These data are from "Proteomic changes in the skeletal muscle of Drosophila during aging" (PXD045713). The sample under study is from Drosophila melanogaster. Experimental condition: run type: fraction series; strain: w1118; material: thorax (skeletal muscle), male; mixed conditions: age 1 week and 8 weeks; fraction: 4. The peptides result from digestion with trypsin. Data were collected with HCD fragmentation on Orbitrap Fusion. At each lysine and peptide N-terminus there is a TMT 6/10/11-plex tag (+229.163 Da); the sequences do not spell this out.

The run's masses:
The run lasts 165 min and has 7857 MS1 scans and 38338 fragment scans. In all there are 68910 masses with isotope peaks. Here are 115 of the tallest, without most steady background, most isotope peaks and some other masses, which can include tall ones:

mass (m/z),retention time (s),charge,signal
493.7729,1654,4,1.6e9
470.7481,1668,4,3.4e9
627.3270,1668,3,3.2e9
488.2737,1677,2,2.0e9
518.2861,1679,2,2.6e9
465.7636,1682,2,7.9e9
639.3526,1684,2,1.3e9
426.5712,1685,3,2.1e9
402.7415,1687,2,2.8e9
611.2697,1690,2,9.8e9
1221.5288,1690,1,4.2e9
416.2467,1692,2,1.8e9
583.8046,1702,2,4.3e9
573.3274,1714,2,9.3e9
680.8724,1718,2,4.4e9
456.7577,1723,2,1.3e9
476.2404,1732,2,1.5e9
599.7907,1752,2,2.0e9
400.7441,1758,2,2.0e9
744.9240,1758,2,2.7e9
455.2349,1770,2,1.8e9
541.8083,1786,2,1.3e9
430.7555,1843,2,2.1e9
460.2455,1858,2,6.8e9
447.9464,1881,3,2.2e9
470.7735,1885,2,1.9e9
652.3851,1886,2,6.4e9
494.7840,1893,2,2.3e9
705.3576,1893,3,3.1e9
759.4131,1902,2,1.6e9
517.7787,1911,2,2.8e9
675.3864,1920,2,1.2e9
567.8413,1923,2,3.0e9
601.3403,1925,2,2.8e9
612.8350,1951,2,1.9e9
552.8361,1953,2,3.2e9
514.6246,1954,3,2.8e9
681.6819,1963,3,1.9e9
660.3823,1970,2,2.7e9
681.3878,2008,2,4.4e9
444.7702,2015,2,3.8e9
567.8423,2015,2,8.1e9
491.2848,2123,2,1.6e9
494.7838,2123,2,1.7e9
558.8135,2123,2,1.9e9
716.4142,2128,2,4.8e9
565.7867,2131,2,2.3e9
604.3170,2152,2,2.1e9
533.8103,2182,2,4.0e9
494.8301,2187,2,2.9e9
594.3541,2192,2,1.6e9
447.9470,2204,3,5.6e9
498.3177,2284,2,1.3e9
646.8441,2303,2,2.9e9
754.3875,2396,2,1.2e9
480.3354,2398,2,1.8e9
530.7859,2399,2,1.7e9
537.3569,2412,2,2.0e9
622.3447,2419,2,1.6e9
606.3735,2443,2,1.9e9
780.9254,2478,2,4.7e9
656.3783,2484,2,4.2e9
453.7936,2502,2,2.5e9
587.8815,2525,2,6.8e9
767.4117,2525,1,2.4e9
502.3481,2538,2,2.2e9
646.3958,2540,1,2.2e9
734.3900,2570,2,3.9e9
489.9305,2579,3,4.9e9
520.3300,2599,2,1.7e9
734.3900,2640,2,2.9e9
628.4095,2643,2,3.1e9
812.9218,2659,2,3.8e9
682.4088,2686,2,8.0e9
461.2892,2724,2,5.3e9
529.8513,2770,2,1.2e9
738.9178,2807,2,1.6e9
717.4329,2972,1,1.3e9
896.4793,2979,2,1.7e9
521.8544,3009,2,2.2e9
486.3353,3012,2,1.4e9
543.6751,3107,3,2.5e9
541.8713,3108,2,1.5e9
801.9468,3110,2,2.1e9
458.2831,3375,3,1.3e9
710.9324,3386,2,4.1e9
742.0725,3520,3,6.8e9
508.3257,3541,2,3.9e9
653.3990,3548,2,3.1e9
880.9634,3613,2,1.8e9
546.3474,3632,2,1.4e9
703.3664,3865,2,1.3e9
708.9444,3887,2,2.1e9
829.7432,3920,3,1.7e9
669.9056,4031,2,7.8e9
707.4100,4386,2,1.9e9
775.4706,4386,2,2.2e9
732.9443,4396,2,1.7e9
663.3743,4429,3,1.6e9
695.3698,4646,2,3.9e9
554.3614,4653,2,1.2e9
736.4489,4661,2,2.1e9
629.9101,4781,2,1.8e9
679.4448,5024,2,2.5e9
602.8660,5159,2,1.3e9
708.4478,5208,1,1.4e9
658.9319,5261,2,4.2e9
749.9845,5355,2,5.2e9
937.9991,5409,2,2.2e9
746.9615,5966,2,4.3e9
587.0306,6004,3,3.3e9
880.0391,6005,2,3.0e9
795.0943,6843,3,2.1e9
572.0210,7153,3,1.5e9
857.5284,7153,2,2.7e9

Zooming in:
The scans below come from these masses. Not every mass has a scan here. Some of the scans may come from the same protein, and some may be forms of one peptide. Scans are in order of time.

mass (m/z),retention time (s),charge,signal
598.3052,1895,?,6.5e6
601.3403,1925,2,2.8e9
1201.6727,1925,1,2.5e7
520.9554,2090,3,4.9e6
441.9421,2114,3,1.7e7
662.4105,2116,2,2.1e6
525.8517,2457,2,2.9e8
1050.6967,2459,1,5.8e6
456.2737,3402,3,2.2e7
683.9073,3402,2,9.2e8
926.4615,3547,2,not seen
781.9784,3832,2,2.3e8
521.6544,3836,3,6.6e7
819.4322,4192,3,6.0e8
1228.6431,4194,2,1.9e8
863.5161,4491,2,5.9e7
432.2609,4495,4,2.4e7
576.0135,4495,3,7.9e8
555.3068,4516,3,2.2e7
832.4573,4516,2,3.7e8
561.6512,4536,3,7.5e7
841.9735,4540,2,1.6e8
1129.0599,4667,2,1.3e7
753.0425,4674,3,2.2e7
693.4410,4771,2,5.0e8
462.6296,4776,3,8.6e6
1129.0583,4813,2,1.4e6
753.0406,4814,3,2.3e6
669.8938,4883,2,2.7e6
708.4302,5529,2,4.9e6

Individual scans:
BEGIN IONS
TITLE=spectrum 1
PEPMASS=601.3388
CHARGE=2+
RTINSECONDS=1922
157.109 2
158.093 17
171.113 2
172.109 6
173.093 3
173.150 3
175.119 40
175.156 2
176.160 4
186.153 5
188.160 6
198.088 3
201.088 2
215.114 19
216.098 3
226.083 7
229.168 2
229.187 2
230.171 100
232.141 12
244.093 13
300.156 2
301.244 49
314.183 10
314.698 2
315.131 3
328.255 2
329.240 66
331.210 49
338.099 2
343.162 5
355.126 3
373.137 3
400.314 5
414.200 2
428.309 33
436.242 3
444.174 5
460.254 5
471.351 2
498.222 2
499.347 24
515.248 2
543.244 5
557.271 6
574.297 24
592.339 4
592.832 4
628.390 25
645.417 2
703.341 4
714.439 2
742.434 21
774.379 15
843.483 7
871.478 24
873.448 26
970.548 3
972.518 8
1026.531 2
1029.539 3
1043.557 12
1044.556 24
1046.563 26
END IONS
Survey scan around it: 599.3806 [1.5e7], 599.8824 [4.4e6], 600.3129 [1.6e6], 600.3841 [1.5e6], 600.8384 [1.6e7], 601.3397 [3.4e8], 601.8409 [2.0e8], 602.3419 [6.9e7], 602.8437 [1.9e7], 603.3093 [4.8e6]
Leading candidate: VVAENEVGR
Reliability: confident, 99%
Alternative assignments: none found
Source protein: Bent, isoform F (bt, D1YSG0)
Fragment annotation: intact tag 230.171, b1 329.240, y3 331.210, a1 301.244, y1 175.119, b2 428.309, y8 873.448, b4 628.390, b6 871.478, b3 499.347, y5 574.297, b5 742.434, y2-17 215.114, y1-17 158.093, y7 774.379, int EN 244.093, y2 232.141, y3-17 314.183, int EN-18 226.083, a6 843.483, y5-17 557.271, a2 400.314, int AENE 444.174, int NEV 343.162, y4 460.254, p-17^2 592.832, y6 703.341, p-18^2 592.339, b7 970.548, int AEN 315.131, int EN-28 216.098, int AE-28 173.093, int ENE-18 355.126, int ENE 373.137, int AE 201.088, y1-18 157.109, a5 714.439, int VA 171.113, int VAEN 414.200, int VAE 300.156, a3 471.351

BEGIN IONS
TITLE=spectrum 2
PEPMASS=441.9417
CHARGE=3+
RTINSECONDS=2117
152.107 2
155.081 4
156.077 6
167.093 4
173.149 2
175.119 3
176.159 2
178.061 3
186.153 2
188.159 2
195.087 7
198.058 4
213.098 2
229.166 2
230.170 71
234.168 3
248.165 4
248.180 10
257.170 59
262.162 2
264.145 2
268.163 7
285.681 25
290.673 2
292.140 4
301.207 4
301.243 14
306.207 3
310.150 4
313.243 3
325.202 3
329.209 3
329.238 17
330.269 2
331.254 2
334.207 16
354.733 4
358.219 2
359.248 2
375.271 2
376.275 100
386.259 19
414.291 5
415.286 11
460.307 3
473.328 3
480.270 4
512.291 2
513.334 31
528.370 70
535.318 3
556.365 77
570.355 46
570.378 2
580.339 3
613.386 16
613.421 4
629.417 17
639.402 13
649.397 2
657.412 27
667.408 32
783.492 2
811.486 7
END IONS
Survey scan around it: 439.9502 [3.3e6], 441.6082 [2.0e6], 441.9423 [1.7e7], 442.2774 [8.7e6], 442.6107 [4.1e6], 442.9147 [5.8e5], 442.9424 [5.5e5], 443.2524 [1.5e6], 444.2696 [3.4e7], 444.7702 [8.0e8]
Leading candidate: VGGLTPGHK
Reliability: confident, 99%
Alternative assignments: none found
Source protein: Bent, isoform F (bt, D1YSG0)
Fragment annotation: y1 376.275, b4 556.365, intact tag 230.170, a4 528.370, y2^2 257.170, y3 570.355, y4 667.408, y2 513.334, b5 657.412, y3^2 285.681, b2 386.259, a5 629.417, b1 329.238, y4^2 334.207, a1 301.243, b5-18 639.402, a3 415.286, int GH 195.087, b7 811.486, int GH-28 167.093, int PGH 292.140, int PG 155.081, y1-17 359.248, a7 783.492, y4-18 649.397

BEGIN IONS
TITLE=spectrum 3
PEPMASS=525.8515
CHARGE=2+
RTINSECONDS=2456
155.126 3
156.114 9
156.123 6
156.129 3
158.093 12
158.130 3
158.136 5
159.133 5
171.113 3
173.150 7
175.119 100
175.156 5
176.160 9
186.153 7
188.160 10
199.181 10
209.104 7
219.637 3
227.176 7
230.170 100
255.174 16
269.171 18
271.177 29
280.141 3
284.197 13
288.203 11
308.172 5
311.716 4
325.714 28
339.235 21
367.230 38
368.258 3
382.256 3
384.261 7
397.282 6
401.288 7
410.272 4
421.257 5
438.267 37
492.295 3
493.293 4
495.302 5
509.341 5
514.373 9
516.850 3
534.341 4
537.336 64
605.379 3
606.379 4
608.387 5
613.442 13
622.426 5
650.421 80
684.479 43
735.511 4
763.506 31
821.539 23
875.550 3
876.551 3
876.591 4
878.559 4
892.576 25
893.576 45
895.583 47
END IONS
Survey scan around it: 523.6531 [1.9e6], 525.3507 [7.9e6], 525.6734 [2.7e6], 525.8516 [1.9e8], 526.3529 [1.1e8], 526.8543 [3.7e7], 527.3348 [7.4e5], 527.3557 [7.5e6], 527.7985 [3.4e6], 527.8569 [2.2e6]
Leading candidate: HAVLIIR
Reliability: confident, 99%
Alternative assignments: none found
Source protein: Bent, isoform F (bt, D1YSG0)
Fragment annotation: y1 175.119, intact tag 230.170, b4 650.421, b3 537.336, y6 684.479, b1 367.230, b2 438.267, b5 763.506, y2-17 271.177, b4^2 325.714, a1 339.235, y5 613.442, int AVL 284.197, y1-17 158.093, y2 288.203, int LI-28 199.181, y4 514.373, int LI 227.176, y3-17 384.261, y3 401.288, int AVLI 397.282, a3 509.341, a4 622.426, a2 410.272, a5 735.511, b6 876.591, b5^2 382.256, int AV 171.113, p-18^2 516.850

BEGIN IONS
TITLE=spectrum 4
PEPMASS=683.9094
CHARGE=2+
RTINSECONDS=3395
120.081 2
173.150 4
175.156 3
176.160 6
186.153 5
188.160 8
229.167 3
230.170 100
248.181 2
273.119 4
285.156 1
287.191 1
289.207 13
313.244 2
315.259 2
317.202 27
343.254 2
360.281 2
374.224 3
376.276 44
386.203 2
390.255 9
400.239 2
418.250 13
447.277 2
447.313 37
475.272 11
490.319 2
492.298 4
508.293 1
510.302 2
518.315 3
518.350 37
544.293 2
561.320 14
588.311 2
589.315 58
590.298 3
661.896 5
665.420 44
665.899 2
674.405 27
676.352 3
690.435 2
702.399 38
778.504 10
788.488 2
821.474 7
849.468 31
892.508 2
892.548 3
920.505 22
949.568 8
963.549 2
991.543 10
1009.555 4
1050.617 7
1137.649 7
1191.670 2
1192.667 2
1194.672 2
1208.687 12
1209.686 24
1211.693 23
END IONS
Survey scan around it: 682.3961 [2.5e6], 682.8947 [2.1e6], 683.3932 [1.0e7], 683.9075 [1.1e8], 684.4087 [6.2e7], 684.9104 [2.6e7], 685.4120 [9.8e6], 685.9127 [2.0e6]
Leading candidate: STGNIFAAK
Reliability: confident, 99%
Alternative assignments: none found
Source protein: Bent, isoform F (bt, D1YSG0)
Fragment annotation: intact tag 230.170, b4 589.315, y4 665.420, y1 376.276, b5 702.399, y2 447.313, y3 518.350, b6 849.468, b1 317.202, a5 674.405, b7 920.505, a4 561.320, b2 418.250, a1 289.207, b3 475.272, b8 991.543, y5 778.504, a2 390.255, y7 949.568, y8 1050.617, a6 821.474, int TGN 273.119, y6 892.548, a7 892.508, imm F 120.081, a3 447.277, b2-18 400.239, int TGNI 386.203, a8 963.549, int GNI 285.156

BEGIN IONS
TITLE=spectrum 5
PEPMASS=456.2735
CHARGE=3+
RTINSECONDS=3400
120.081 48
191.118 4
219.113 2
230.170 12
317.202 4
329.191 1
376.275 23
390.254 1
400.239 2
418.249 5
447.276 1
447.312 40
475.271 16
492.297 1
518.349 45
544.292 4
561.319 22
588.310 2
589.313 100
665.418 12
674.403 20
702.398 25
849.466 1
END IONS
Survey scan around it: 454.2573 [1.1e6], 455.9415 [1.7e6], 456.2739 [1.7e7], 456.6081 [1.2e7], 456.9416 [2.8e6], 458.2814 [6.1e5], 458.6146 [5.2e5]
Same neutral mass as scan 4, in a different charge state and at about the same time. The peaks in common include scan 4's b3, b4, b5, b6, y1, y2, y3 and y4.
Leading candidate: STGNIFAAK
Reliability: confident, 99%
Alternative assignments: none found
Source protein: Bent, isoform F (bt, D1YSG0)
Fragment annotation: b4 589.313, imm F 120.081, y3 518.349, y2 447.312, b5 702.398, y1 376.275, a4 561.319, a5 674.403, b3 475.271, intact tag 230.170, y4 665.418, b2 418.249, int FA-28 191.118, b1 317.202, int FA 219.113, b2-18 400.239, a3 447.276, a2 390.254, b6 849.466

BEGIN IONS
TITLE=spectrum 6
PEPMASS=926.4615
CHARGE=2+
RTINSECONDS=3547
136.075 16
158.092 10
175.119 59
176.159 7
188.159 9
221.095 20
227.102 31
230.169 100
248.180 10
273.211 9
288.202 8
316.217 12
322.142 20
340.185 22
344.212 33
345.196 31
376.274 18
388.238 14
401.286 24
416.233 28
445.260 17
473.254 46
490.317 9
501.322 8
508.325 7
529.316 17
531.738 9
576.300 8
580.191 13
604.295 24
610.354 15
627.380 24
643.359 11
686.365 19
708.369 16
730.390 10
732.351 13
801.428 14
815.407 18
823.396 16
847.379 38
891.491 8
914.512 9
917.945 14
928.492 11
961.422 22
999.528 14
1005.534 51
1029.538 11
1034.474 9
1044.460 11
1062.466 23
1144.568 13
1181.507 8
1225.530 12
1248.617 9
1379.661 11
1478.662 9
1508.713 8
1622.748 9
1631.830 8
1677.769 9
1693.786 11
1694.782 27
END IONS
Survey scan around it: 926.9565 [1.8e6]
Leading candidate: NEMQDNTYPEILR
Reliability: confident, 99%
Alternative assignments: none found
Source protein: ATP-dependent RNA helicase DHX15 homolog (Dhx15, Q7K3M5)
Fragment annotation: intact tag 230.169, y1 175.119, y8 1005.534, b2 473.254, b5 847.379, b1 344.212, int PE 227.102, y5 627.380, y3 401.286, b3 604.295, b7 1062.466, int PEI 340.185, b6 961.422, a2 445.260, imm Y 136.075, y5-17 610.354, p-17^2 917.945, b4 732.351, a1 316.217, b8 1225.530, b7-18 1044.460, y11 1379.661, y1-17 158.092, a7 1034.474, y10 1248.617, y2 288.202, y12 1508.713, a3 576.300, y7 891.491

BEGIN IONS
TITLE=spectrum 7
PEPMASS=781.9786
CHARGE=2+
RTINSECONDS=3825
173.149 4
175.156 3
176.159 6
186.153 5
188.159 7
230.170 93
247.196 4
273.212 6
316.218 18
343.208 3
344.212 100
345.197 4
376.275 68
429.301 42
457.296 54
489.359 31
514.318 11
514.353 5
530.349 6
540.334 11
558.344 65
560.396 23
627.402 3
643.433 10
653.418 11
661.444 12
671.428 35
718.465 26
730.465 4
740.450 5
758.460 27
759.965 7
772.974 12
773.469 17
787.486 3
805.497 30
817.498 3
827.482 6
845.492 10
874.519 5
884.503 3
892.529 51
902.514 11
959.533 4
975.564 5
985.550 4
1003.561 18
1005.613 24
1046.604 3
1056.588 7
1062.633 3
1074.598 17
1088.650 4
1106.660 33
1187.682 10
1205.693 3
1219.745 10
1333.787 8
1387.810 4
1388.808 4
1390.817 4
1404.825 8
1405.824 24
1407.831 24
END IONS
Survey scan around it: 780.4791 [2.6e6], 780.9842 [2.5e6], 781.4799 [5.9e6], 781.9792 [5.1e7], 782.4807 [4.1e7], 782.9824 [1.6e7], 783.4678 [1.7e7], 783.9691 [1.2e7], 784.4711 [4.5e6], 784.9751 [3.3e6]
Leading candidate: NITLSSGTALK
Reliability: confident, 99%
Alternative assignments: none found
Source protein: Bent, isoform F (bt, D1YSG0)
Fragment annotation: b1 344.212, intact tag 230.170, y1 376.275, b3 558.344, b2 457.296, y7 892.529, a2 429.301, b4 671.428, y9 1106.660, y2 489.359, y6 805.497, b5 758.460, y5 718.465, y8 1005.613, y3 560.396, a1 316.218, b8 1003.561, b9 1074.598, p-17^2 773.469, y4 661.444, p-18^2 772.974, b3-18 540.334, b7 902.514, b4-18 653.418, y4-18 643.433, b6 845.492, y10 1219.745, b10 1187.682, b9-18 1056.588, b6-18 827.482, a3 530.349, b5-18 740.450, a8 975.564, y7-18 874.519, a5 730.465, b8-18 985.550, y9-18 1088.650, b7-18 884.503, a6 817.498, y6-18 787.486, a9 1046.604

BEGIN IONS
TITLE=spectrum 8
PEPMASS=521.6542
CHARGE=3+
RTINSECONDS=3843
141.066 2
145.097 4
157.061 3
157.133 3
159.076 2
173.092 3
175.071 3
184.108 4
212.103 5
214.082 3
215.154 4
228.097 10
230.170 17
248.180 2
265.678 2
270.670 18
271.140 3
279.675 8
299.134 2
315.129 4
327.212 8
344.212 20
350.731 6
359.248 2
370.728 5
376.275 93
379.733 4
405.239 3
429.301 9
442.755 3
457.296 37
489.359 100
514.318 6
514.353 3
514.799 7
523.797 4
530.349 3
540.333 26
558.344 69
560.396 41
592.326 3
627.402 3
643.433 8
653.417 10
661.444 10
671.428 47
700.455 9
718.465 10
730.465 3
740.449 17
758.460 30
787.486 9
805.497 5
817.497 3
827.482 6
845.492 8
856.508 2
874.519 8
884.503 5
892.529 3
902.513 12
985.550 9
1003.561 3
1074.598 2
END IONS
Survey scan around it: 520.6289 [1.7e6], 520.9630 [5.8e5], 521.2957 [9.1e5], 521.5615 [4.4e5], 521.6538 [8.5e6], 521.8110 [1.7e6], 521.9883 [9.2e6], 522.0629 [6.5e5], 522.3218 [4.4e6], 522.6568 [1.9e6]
Same neutral mass as scan 7, in a different charge state and at about the same time. The peaks in common include that scan's b9, y1, y2, y3, y4, y5, y6 and y7.
Leading candidate: NITLSSGTALK
Reliability: confident, 99%
Alternative assignments: none found
Source protein: Bent, isoform F (bt, D1YSG0)
Fragment annotation: y2 489.359, y1 376.275, b3 558.344, b4 671.428, y3 560.396, b2 457.296, b5 758.460, b3-18 540.333, b1 344.212, intact tag 230.170, b5-18 740.449, b7 902.513, b4-18 653.417, y5 718.465, y4 661.444, y5-18 700.455, a2 429.301, b8-18 985.550, y6-18 787.486, y4-18 643.433, b6 845.492, y7-18 874.519, y5-18^2 350.731, b6-18 827.482, y6 805.497, b7-18 884.503, int TA-28 145.097, b8 1003.561, a5 730.465, y7 892.529, a6 817.497, a3 530.349, int SS-18 157.061, int TA 173.092, int SS 175.071, int GT 159.076, int GT-18 141.066, y1-17 359.248, b9 1074.598

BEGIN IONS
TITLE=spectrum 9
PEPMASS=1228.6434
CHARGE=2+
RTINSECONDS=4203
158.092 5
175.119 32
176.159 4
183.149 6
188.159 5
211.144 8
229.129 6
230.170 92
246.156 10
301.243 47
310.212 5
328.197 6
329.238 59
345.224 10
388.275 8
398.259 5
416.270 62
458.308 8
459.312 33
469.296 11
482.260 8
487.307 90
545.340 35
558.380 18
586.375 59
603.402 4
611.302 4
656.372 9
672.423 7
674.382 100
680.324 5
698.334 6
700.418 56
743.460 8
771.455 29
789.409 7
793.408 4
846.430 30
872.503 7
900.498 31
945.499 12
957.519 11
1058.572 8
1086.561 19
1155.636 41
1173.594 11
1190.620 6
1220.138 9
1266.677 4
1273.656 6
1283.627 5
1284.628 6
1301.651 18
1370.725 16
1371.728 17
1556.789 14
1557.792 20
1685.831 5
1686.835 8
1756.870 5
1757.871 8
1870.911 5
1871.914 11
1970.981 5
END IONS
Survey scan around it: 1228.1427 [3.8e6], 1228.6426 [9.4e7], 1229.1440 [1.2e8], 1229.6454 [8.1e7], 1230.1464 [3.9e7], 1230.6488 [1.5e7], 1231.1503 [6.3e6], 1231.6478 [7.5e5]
Leading candidate: VSAVNAEGESQPLVGDESIVAR
Reliability: confident, 99%
Alternative assignments: none found
Source protein: Bent, isoform F (bt, D1YSG0)
Fragment annotation: y6 674.382, intact tag 230.170, b3 487.307, b2 416.270, b4 586.375, b1 329.238, b5 700.418, a1 301.243, y11 1155.636, y5 545.340, a3 459.312, y1 175.119, b7 900.498, y8 846.430, b6 771.455, y15 isotope 1557.792, b9 1086.561, a4 558.380, b11 1301.651, y13 isotope 1371.728, y13 1370.725, y15 1556.789, y9 945.499, b10 1173.594, b3-18 469.296, y18 isotope 1871.914, b8 957.519, y3 345.224, y2 246.156, p-17^2 1220.138, y6-18 656.372, a9 1058.572, int PLVGD 482.260, y16 isotope 1686.835, a2 388.275, int PL 211.144, a6 743.460, y4 458.308, y17 isotope 1757.871, y7 789.409, a7 872.503, a5 672.423, y3-17 328.197, y2-17 229.129, b11-17 1284.628, a11 1273.656, int PL-28 183.149, y18 1870.911, b2-18 398.259, y1-17 158.092, int PLV 310.212, y17 1756.870, y16 1685.831, int PLVGDE 611.302, y12-17 1266.677

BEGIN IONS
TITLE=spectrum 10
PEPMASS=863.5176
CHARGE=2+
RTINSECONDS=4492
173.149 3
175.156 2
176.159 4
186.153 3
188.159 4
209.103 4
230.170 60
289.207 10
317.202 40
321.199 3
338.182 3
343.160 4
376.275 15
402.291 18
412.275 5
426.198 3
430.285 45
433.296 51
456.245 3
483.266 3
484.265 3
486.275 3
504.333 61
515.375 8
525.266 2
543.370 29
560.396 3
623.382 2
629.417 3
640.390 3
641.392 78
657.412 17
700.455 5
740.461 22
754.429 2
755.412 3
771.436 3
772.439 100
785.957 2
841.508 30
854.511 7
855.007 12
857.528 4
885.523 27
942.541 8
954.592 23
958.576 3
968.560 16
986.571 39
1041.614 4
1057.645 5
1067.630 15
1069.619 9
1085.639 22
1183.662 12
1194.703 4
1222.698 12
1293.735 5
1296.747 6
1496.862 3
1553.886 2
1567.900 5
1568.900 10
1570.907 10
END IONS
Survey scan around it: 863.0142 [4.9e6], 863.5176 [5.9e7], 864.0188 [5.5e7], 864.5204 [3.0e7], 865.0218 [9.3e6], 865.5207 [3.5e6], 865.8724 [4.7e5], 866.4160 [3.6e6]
Leading candidate: SLLNDITVHAGK
Reliability: confident, 99%
Alternative assignments: none found
Source protein: Bent, isoform F (bt, D1YSG0)
Fragment annotation: b5 772.439, y4 641.392, y3 504.333, intact tag 230.170, y2 433.296, b2 430.285, b1 317.202, b7 986.571, y6 841.508, b3 543.370, b6 885.523, y7 954.592, b8 1085.639, y5 740.461, a2 402.291, b4 657.412, b7-18 968.560, y1 376.275, b8-18 1067.630, b9 1222.698, y9 1183.662, p-17^2 855.007, a1 289.207, y8 1069.619, a3 515.375, p-18^2 854.511, y10 1296.747, a8 1057.645, b10 1293.735, b2-18 412.275, a6 857.528, a9 1194.703, int LND 343.160, int HA 209.103, a7 958.576, int TVH 338.182, b5-17 755.412, a4 629.417, int LLND 456.245, b4-17 640.390, b5-18 754.429, y4-18 623.382

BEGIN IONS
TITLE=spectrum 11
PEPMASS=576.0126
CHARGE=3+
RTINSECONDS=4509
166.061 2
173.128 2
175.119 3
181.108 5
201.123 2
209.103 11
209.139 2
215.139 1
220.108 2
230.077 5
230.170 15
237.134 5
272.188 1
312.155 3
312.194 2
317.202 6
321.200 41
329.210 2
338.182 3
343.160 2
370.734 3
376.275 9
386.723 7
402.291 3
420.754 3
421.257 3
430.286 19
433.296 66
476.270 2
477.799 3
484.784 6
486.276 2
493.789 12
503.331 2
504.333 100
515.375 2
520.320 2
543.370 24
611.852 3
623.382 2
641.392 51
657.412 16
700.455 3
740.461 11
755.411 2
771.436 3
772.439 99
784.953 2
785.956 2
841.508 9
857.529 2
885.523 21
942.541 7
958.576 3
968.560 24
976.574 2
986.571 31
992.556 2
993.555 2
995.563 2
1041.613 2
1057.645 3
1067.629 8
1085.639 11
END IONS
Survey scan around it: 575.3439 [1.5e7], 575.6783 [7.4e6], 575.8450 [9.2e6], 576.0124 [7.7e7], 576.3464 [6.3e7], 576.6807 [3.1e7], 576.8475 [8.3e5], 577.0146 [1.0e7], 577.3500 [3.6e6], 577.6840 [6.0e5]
The same neutral mass as scan 10, at another charge and at about the same time. Shared peaks include scan 10's b7, b8, y1, y2, y3, y4, y5 and y6.
Leading candidate: SLLNDITVHAGK
Reliability: confident, 99%
Alternative assignments: none found
Source protein: Bent, isoform F (bt, D1YSG0)
Fragment annotation: y3 504.333, b5 772.439, y2 433.296, y4 641.392, y4^2 321.200, b7 986.571, b3 543.370, b7-18 968.560, b6 885.523, b2 430.286, b4 657.412, intact tag 230.170, y5 740.461, b8 1085.639, int HA 209.103, y6 841.508, y1 376.275, b8-18 1067.629, b1 317.202, int VH 237.134, int HA-28 181.108, int ND 230.077, y5^2 370.734, b9^2 611.852, y6^2 421.257, a8 1057.645, y7^2 477.799, a7 958.576, a2 402.291, int TVH 338.182, a6 857.529, int LND 343.160, int TV 201.123, int VH-28 209.139, b5-17 755.411, a3 515.375, int TV-28 173.128, y4-18 623.382, int IT 215.139

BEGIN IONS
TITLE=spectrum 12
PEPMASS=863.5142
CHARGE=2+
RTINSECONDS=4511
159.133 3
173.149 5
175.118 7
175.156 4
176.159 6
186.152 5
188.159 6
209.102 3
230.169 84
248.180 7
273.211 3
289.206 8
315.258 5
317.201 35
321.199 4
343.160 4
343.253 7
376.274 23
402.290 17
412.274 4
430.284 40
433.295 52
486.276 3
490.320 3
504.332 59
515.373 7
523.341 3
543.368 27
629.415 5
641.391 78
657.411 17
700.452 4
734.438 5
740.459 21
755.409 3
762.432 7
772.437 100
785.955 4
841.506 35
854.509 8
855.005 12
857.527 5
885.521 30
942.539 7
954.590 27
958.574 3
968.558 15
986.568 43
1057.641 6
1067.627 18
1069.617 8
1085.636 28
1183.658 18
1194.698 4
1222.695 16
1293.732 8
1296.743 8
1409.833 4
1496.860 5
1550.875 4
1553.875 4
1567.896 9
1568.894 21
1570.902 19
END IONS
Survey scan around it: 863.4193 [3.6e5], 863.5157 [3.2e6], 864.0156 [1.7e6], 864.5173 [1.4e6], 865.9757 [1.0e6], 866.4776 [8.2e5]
Same neutral mass as scan 11, at another charge and at about the same time. Shared peaks include that scan's b7, b8, y1, y2, y3, y4, y5 and y6.
Leading candidate: SLLNDITVHAGK
Reliability: confident, 99%
Alternative assignments: none found
Source protein: Bent, isoform F (bt, D1YSG0)
Fragment annotation: b5 772.437, intact tag 230.169, y4 641.391, y3 504.332, y2 433.295, b7 986.568, b2 430.284, b1 317.201, y6 841.506, b6 885.521, b8 1085.636, b3 543.368, y7 954.590, y1 376.274, y5 740.459, b8-18 1067.627, y9 1183.658, a2 402.290, b4 657.411, b9 1222.695, b7-18 968.558, p-17^2 855.005, p-18^2 854.509, b10 1293.732, y8 1069.617, a1 289.206, y10 1296.743, a3 515.373, a8 1057.641, a4 629.415, a6 857.527, y11 1409.833, a9 1194.698, b2-18 412.274, int LND 343.160, b5-17 755.409, int HA 209.102, a7 958.574

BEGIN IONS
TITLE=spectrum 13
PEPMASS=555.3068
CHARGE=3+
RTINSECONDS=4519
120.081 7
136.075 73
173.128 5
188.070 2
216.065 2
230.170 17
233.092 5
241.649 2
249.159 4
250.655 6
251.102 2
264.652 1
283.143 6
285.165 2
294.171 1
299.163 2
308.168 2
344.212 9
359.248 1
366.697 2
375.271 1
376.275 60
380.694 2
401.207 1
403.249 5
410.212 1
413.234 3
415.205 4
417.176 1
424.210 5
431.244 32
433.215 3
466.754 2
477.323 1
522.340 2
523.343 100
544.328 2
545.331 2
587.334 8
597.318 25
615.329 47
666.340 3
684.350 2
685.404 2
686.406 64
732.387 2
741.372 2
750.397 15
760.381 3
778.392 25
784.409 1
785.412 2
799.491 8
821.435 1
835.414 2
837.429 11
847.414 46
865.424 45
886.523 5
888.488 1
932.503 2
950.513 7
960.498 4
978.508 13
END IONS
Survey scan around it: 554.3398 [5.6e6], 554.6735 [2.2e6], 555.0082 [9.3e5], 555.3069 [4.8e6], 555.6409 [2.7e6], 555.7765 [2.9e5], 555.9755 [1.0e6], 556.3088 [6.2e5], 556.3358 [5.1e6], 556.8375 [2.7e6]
Leading candidate: NSPSYSLYFK
Reliability: confident, 99%
Alternative assignments: none found
Source protein: Inorganic pyrophosphatase (Nurf-38, O77460)
Fragment annotation: y2 523.343, imm Y 136.075, y3 686.406, y1 376.275, b4 615.329, b6-18 847.414, b6 865.424, b2 431.244, b5 778.392, b4-18 597.318, intact tag 230.170, a5 750.397, b7 978.508, a6 837.429, b1 344.212, a4 587.334, y4 799.491, imm F 120.081, a7 950.513, a2 403.249, int SY-18 233.092, y5 886.523, b7-18 960.498, b2-18 413.234, b5-18 760.381, int SY 251.102, y1-17 359.248

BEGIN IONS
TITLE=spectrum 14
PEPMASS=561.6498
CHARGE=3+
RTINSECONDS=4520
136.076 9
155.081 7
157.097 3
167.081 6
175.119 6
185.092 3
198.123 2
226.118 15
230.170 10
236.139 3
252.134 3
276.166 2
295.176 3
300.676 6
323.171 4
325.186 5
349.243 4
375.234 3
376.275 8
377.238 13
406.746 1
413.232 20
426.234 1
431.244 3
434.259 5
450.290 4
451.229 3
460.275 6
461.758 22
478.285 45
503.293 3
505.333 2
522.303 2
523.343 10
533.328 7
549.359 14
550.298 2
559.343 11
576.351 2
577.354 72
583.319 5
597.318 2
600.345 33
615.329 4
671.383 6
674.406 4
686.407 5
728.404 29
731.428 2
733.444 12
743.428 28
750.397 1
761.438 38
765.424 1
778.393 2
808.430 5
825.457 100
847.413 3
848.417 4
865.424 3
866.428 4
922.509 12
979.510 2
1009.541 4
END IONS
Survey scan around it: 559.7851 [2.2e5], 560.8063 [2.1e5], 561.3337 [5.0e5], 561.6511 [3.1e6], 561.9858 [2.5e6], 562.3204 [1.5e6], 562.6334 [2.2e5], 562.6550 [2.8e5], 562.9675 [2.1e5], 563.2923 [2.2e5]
Leading candidate: FTVPSPPGAPQVTR
Reliability: confident, 99%
Alternative assignments: none found
Source protein: Bent, isoform F (bt, D1YSG0)
Fragment annotation: y8 825.457, b3 577.354, b2 478.285, b5 761.438, y5 600.345, y7 728.404, b5-18 743.428, y9^2 461.758, y8^2 413.232, int PQ 226.118, a3 549.359, b1 377.238, y9 922.509, a5 733.444, b3-18 559.343, intact tag 230.170, int PG 155.081, b2-18 460.275, int PS-18 167.081, y5^2 300.676, y6 671.383, y1 175.119, int PQV 325.186, y5-17 583.319, y8-17 808.430, b4 674.406, a2 450.290, int PPGA 323.171, a1 349.243, y10 1009.541, int PPG 252.134, y4 503.293, y3 375.234, int PS-28 157.097, int PS 185.092, int PGAPQ 451.229, int PGAPQV 550.298, int PQ-28 198.123, y2 276.166, int PQVT 426.234

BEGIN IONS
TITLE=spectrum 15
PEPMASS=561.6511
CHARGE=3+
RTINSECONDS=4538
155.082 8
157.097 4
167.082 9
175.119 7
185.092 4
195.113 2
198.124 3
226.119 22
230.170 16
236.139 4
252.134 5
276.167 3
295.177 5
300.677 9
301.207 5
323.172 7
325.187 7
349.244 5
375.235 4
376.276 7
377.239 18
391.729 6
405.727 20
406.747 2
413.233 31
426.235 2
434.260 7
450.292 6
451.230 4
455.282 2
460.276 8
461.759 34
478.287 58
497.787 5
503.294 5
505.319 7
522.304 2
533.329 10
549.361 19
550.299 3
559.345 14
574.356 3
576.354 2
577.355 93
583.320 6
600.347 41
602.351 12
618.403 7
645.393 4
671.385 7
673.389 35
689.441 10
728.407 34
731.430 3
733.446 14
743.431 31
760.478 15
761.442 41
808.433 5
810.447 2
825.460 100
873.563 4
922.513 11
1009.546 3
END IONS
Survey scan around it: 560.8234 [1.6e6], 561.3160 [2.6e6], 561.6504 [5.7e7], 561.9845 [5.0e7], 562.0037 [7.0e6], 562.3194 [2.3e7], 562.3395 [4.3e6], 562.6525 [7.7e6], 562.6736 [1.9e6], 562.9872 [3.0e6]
Same precursor as scan 14 and at about the same time. Recurring here: scan 14's y5^2, y6, y7, y8, y8^2, y9, y9^2 and y10.
Leading candidate: FTVPSPPGAPQVTR
Reliability: confident, 99%
Alternative assignments: none found
Source protein: Bent, isoform F (bt, D1YSG0)
Fragment annotation: y8 825.460, b3 577.355, b2 478.287, y5 600.347, b5 761.442, y7 728.407, y9^2 461.759, b5-18 743.431, y8^2 413.233, int PQ 226.119, a3 549.361, b1 377.239, intact tag 230.170, a5 733.446, b3-18 559.345, y9 922.513, int PS-18 167.082, y5^2 300.677, b2-18 460.276, int PG 155.082, y1 175.119, y6 671.385, int PQV 325.187, int PPGA 323.172, y5-17 583.320, a2 450.292, a1 349.244, int PPG 252.134, y8-17 808.433, y4 503.294, int PS-28 157.097, int PS 185.092, y3 375.235, int PGAPQ 451.230, y10 1009.546, int PGAPQV 550.299, int PQ-28 198.124, y2 276.167, int PP 195.113, int PQVT 426.235
Likely also present: APGFAHLAALEK, charge 3, m/z 561.67; its peaks: y1 376.276, b3 455.282, y2 505.319, b4 602.351, y3 618.403, b5 673.389, y4 689.441, y5 760.478, b6 810.447, y6 873.563

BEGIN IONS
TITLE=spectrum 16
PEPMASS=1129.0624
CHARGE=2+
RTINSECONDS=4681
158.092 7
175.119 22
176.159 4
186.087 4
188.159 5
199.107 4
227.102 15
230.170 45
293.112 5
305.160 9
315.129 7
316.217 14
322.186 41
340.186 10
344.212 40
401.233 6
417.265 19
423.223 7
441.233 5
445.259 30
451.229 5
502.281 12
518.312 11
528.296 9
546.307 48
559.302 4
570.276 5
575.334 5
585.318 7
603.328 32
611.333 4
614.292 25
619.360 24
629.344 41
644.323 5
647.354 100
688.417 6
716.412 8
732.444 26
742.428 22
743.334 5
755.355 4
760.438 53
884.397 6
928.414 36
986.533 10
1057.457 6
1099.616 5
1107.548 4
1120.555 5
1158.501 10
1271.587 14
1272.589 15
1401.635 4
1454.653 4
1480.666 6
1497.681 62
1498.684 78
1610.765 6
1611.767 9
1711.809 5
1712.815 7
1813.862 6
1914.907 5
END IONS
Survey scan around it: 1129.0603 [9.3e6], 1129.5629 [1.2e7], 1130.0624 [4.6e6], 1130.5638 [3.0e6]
Leading candidate: NTTTIPELTEGQEYEFR
Reliability: confident, 99%
Alternative assignments: none found
Source protein: Bent, isoform F (bt, D1YSG0)
Fragment annotation: b4 647.354, y12 isotope 1498.684, y12 1497.681, b5 760.438, b3 546.307, intact tag 230.170, b4-18 629.344, y2 322.186, b1 344.212, y7 928.414, b2 445.259, a5 732.444, y4 614.292, a4 619.360, b5-18 742.428, y1 175.119, a2 417.265, int PE 227.102, y10 isotope 1272.589, y10 1271.587, a1 316.217, a3 518.312, b7 986.533, int IPE 340.186, y9 1158.501, y2-17 305.160, y13 isotope 1611.767, b3-18 528.296, y14 isotope 1712.815, y1-17 158.092, int EGQ 315.129, y13 1610.765, y8 1057.457, y12-17 1480.666, int EY 293.112, int PELTE 570.276, y14 1711.809, y5 743.334, p-17^2 1120.555, int TIPE 441.233, b8 1099.616, y3 451.229, int PE-28 199.107, int GQ 186.087

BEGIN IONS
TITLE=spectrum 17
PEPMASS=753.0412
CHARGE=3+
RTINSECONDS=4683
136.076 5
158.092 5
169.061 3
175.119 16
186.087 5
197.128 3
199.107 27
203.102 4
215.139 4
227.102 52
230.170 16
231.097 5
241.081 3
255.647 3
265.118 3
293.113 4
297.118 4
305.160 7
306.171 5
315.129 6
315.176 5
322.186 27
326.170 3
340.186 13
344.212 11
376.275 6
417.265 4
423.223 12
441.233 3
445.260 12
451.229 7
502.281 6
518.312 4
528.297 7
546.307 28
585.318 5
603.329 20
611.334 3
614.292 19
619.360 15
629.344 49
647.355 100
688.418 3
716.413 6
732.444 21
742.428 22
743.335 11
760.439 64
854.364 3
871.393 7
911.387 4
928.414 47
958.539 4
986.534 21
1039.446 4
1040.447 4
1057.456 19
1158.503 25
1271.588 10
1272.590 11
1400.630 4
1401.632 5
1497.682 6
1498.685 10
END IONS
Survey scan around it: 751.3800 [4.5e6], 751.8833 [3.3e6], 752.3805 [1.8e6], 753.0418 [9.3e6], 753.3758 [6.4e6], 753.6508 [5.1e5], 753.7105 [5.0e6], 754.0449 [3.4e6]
The same neutral mass as scan 16, at another charge and at about the same time. Shared peaks include scan 16's y3, y4, y5, y7, y8, y9, y10 and y12.
Leading candidate: NTTTIPELTEGQEYEFR
Reliability: confident, 99%
Alternative assignments: none found
Source protein: Bent, isoform F (bt, D1YSG0)
Fragment annotation: b4 647.355, b5 760.439, int PE 227.102, b4-18 629.344, y7 928.414, b3 546.307, y2 322.186, int PE-28 199.107, y9 1158.503, b5-18 742.428, b7 986.534, a5 732.444, y4 614.292, y8 1057.456, intact tag 230.170, y1 175.119, a4 619.360, int IPE 340.186, b2 445.260, y5 743.335, b1 344.212, y10 isotope 1272.590, y10 1271.588, y12 isotope 1498.685, b3-18 528.297, y2-17 305.160, y3 451.229, y6 871.393, int EGQ 315.129, y12 1497.682, int GQ 186.087, imm Y 136.076, y11 isotope 1401.632, int TE 231.097, y1-17 158.092, int TT 203.102, y8-18 isotope 1040.447, y8-18 1039.446, int EGQ-18 297.118, int EY 293.113, int TI 215.139, y7-17 911.387, a2 417.265, a3 518.312, y11 1400.630, a7 958.539, int TIPE 441.233, int EY-28 265.118, int TI-18 197.128, y6-17 854.364

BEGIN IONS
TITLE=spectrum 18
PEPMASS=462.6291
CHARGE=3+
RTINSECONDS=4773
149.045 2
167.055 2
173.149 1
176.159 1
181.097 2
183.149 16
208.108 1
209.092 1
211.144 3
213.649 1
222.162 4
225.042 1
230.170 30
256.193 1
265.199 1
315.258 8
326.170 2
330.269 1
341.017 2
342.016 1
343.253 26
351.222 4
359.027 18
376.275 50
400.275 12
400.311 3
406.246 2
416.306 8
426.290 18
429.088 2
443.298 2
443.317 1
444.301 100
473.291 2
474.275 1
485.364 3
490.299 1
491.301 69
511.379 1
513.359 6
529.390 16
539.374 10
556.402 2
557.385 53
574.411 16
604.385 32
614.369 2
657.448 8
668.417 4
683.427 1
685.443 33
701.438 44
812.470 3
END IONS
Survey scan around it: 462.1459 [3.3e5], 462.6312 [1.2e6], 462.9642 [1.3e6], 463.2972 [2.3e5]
Leading candidate: LTIQPLDK
Reliability: confident, 99%
Alternative assignments: none found
Source protein: Bent, isoform F (bt, D1YSG0)
Fragment annotation: b2 444.301, y2 491.301, b3 557.385, y1 376.275, y4 701.438, b4 685.443, y3 604.385, intact tag 230.170, b1 343.253, b2-18 426.290, int PL-28 183.149, a3 529.390, b3-18 539.374, a1 315.258, a4 657.448, a2 416.306, y4^2 351.222, b4-17 668.417, int PL 211.144, y5-17 812.470, int PLD 326.170, y5-18^2 406.246, y2-18 473.291, y2-17 474.275, y4-18 683.427

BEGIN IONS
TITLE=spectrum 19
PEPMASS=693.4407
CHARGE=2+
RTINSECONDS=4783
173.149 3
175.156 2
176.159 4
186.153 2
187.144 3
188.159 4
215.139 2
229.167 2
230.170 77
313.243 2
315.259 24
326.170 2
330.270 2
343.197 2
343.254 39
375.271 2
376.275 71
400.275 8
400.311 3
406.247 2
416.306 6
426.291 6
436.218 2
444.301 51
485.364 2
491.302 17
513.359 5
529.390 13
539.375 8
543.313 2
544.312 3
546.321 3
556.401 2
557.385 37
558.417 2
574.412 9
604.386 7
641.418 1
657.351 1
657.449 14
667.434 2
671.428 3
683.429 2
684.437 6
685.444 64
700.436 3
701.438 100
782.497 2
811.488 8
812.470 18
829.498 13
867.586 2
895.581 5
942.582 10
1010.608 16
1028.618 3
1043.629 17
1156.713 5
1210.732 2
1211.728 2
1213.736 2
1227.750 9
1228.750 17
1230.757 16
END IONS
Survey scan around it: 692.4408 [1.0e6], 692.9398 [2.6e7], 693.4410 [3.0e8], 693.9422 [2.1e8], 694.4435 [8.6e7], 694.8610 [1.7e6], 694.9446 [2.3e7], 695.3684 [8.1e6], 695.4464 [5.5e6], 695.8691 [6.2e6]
Same neutral mass as scan 18, at another charge and at about the same time. Shared peaks include scan 18's b1, b2, b3, b4, y1, y2, y3 and y4.
Leading candidate: LTIQPLDK
Reliability: confident, 99%
Alternative assignments: none found
Source protein: Bent, isoform F (bt, D1YSG0)
Fragment annotation: y4 701.438, intact tag 230.170, y1 376.275, b4 685.444, b2 444.301, b1 343.254, b3 557.385, a1 315.259, y5-17 812.470, y7 1043.629, y2 491.302, b7 1010.608, a4 657.449, y5 829.498, a3 529.390, y6 942.582, b3-18 539.375, y5-18 811.488, y3 604.386, p-18^2 684.437, a2 416.306, b2-18 426.291, b6 895.581, int TI-28 187.144, y4-18 683.429, int PLD 326.170, int TIQ 343.197, y5-18^2 406.247, int TI 215.139, a6 867.586, b5 782.497, b4-18 667.434

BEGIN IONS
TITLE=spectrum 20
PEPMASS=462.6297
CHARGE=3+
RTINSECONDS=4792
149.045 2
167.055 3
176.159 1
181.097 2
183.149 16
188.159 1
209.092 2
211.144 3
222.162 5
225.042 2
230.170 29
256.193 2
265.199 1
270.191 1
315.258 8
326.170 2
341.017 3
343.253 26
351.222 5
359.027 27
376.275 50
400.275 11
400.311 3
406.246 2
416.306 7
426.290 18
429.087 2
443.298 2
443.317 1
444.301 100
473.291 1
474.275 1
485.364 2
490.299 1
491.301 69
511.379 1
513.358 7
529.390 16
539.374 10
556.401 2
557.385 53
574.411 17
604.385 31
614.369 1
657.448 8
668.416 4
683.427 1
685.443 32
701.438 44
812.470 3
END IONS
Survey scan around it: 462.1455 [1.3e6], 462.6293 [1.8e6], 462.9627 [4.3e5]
Same neutral mass as scan 19, in a different charge state and at about the same time. Shared peaks include that scan's b1, b2, b3, b4, y1, y2, y3 and y4.
Leading candidate: LTIQPLDK
Reliability: confident, 99%
Alternative assignments: none found
Source protein: Bent, isoform F (bt, D1YSG0)
Fragment annotation: b2 444.301, y2 491.301, b3 557.385, y1 376.275, y4 701.438, b4 685.443, y3 604.385, intact tag 230.170, b1 343.253, b2-18 426.290, a3 529.390, int PL-28 183.149, b3-18 539.374, a1 315.258, a4 657.448, a2 416.306, y4^2 351.222, b4-17 668.416, int PL 211.144, y5-17 812.470, int PLD 326.170, y5-18^2 406.246, y2-18 473.291, y4-18 683.427, y2-17 474.275

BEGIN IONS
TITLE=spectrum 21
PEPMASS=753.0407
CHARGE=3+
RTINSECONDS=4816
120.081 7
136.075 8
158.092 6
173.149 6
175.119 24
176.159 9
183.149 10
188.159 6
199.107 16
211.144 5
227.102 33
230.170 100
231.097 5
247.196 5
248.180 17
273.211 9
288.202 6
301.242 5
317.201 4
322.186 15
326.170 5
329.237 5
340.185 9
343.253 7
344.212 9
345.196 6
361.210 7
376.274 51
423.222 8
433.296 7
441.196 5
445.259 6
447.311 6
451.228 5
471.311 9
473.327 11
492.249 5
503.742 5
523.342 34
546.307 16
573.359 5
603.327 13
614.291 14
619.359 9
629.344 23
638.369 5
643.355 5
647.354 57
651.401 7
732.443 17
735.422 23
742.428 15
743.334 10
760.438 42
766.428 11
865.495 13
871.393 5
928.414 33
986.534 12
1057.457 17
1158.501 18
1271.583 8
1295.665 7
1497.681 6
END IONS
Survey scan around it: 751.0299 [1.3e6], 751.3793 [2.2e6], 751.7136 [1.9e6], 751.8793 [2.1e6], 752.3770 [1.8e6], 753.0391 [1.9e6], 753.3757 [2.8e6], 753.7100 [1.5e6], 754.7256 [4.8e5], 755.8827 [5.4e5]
Same precursor as scan 17, but 2 min later. Shared peaks include scan 17's y4, y5, y6, y7, y8, y9, y10 and y12.
Leading candidate: NTTTIPELTEGQEYEFR
Reliability: confident, 99%
Alternative assignments: none found
Source protein: Bent, isoform F (bt, D1YSG0)
Fragment annotation: intact tag 230.170, b4 647.354, b5 760.438, y7 928.414, int PE 227.102, y1 175.119, b4-18 629.344, y9 1158.501, y8 1057.457, a5 732.443, int PE-28 199.107, b3 546.307, y2 322.186, b5-18 742.428, y4 614.291, b7 986.534, int IP-28 183.149, y5 743.334, a4 619.359, int IPE 340.185, b1 344.212, y10 1271.583, imm Y 136.075, imm F 120.081, b2 445.259, y12 1497.681, y1-17 158.092, y6 871.393, int IP 211.144, int TE 231.097, y3 451.228

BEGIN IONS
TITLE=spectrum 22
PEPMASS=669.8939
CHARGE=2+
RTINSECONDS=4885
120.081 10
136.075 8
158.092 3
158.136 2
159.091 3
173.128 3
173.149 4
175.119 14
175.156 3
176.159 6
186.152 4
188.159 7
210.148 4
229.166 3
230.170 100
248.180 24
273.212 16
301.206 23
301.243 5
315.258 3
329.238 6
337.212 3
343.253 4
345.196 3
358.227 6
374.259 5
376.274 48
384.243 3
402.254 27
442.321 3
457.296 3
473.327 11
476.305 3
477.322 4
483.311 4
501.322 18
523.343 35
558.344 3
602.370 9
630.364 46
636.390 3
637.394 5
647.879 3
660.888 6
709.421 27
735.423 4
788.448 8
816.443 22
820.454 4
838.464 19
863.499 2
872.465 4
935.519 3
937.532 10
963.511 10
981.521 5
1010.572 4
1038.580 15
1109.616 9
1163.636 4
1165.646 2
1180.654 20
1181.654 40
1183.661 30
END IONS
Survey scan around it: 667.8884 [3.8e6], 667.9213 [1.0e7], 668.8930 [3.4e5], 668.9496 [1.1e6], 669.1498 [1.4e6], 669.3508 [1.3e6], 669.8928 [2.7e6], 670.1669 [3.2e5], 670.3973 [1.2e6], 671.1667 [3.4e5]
Leading candidate: ATVEWFK
Reliability: confident, 99%
Alternative assignments: none found
Source protein: Inorganic pyrophosphatase (Nurf-38, O77460)
Fragment annotation: intact tag 230.170, y1 376.274, b4 630.364, y2 523.343, y3 709.421, b2 402.254, b1 301.206, b5 816.443, y4 838.464, b3 501.322, a1 273.212, y6 1038.580, a3 473.327, y5 937.532, imm F 120.081, b6 963.511, a4 602.370, a5 788.448, p-18^2 660.888, a2 374.259, b3-18 483.311, y4-18 820.454, a6 935.519, b2-18 384.243, imm W 159.091

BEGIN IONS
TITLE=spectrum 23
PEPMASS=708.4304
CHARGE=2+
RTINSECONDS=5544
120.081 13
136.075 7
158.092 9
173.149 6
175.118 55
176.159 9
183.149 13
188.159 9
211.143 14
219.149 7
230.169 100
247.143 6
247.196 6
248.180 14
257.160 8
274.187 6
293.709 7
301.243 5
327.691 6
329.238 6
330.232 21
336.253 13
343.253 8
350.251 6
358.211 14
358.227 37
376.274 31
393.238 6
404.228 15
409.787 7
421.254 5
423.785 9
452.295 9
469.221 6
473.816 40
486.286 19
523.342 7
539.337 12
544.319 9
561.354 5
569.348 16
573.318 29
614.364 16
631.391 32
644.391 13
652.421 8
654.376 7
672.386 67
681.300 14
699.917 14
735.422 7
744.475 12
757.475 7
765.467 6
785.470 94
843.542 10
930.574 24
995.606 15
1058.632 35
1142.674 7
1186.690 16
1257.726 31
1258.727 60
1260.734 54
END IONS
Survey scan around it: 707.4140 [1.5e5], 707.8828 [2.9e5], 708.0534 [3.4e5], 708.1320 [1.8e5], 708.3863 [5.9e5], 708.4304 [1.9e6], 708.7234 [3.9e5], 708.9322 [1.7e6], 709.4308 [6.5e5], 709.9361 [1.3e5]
Leading candidate: QQSVIPIFVR
Reliability: confident, 99%
Alternative assignments: none found
Source protein: Armadillo segment polarity protein (arm, P18824)
Fragment annotation: intact tag 230.169, b5 785.470, b4 672.386, y1 175.118, b1 358.227, y9 1058.632, y5 631.391, b3 573.318, y8 930.574, a1 330.232, b2 486.286, y5-17 614.364, y3-17 404.228, b7 995.606, int IP 211.143, p-17^2 699.917, int PIF 358.211, a4 644.391, imm F 120.081, int IP-28 183.149, y6 744.475, y7 843.542, y1-17 158.092, y2-17 257.160, b4-18 654.376, b8 1142.674, a5 757.475, int FV-28 219.149, int FV 247.143, y2 274.187, y3 421.254

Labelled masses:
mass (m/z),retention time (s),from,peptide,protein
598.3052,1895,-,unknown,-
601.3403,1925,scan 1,VVAENEVGR,"Bent, isoform F (D1YSG0)"
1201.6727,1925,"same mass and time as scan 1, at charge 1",VVAENEVGR,"Bent, isoform F (D1YSG0)"
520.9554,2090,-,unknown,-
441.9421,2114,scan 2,VGGLTPGHK,"Bent, isoform F (D1YSG0)"
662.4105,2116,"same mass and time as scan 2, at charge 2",VGGLTPGHK,"Bent, isoform F (D1YSG0)"
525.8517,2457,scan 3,HAVLIIR,"Bent, isoform F (D1YSG0)"
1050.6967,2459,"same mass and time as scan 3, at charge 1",HAVLIIR,"Bent, isoform F (D1YSG0)"
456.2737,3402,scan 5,STGNIFAAK,"Bent, isoform F (D1YSG0)"
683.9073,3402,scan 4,STGNIFAAK,"Bent, isoform F (D1YSG0)"
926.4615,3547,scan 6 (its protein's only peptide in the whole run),NEMQDNTYPEILR,Dhx15 (rests on one peptide)
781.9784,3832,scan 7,NITLSSGTALK,"Bent, isoform F (D1YSG0)"
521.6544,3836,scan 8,NITLSSGTALK,"Bent, isoform F (D1YSG0)"
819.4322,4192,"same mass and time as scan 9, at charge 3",VSAVNAEGESQPLVGDESIVAR,"Bent, isoform F (D1YSG0)"
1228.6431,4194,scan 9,VSAVNAEGESQPLVGDESIVAR,"Bent, isoform F (D1YSG0)"
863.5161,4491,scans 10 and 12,SLLNDITVHAGK,"Bent, isoform F (D1YSG0)"
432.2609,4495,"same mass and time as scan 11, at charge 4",SLLNDITVHAGK,"Bent, isoform F (D1YSG0)"
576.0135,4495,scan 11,SLLNDITVHAGK,"Bent, isoform F (D1YSG0)"
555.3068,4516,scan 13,NSPSYSLYFK,Nurf-38
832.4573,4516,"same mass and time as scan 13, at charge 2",NSPSYSLYFK,Nurf-38
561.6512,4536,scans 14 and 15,FTVPSPPGAPQVTR,"Bent, isoform F (D1YSG0)"
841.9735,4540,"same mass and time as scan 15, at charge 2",FTVPSPPGAPQVTR,"Bent, isoform F (D1YSG0)"
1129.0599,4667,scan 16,NTTTIPELTEGQEYEFR,"Bent, isoform F (D1YSG0)"
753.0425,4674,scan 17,NTTTIPELTEGQEYEFR,"Bent, isoform F (D1YSG0)"
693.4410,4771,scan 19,LTIQPLDK,"Bent, isoform F (D1YSG0)"
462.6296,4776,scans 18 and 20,LTIQPLDK,"Bent, isoform F (D1YSG0)"
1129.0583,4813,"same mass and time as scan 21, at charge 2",NTTTIPELTEGQEYEFR,"Bent, isoform F (D1YSG0)"
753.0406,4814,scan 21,NTTTIPELTEGQEYEFR,"Bent, isoform F (D1YSG0)"
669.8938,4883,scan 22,ATVEWFK,Nurf-38
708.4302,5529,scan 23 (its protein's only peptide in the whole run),QQSVIPIFVR,arm (rests on one peptide)

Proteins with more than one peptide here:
- Scans 1, 2, 3, 4, 5, 7, 8, 9, 10, 11, 12, 14, 15, 16, 17, 18, 19, 20 and 21: 10 peptides of Bent, isoform F (bt, D1YSG0). These scans cover residues 4694-4704, 4852-4873, 5135-5143, 5575-5586, 5821-5837, 6533-6541, 7148-7161, 7798-7804, 8010-8018 and 8719-8726 of its 8933 residues.
- Scans 13 and 22: 2 peptides of Inorganic pyrophosphatase (Nurf-38, O77460). These scans cover residues 61-70 and 235-241 of its 338 residues.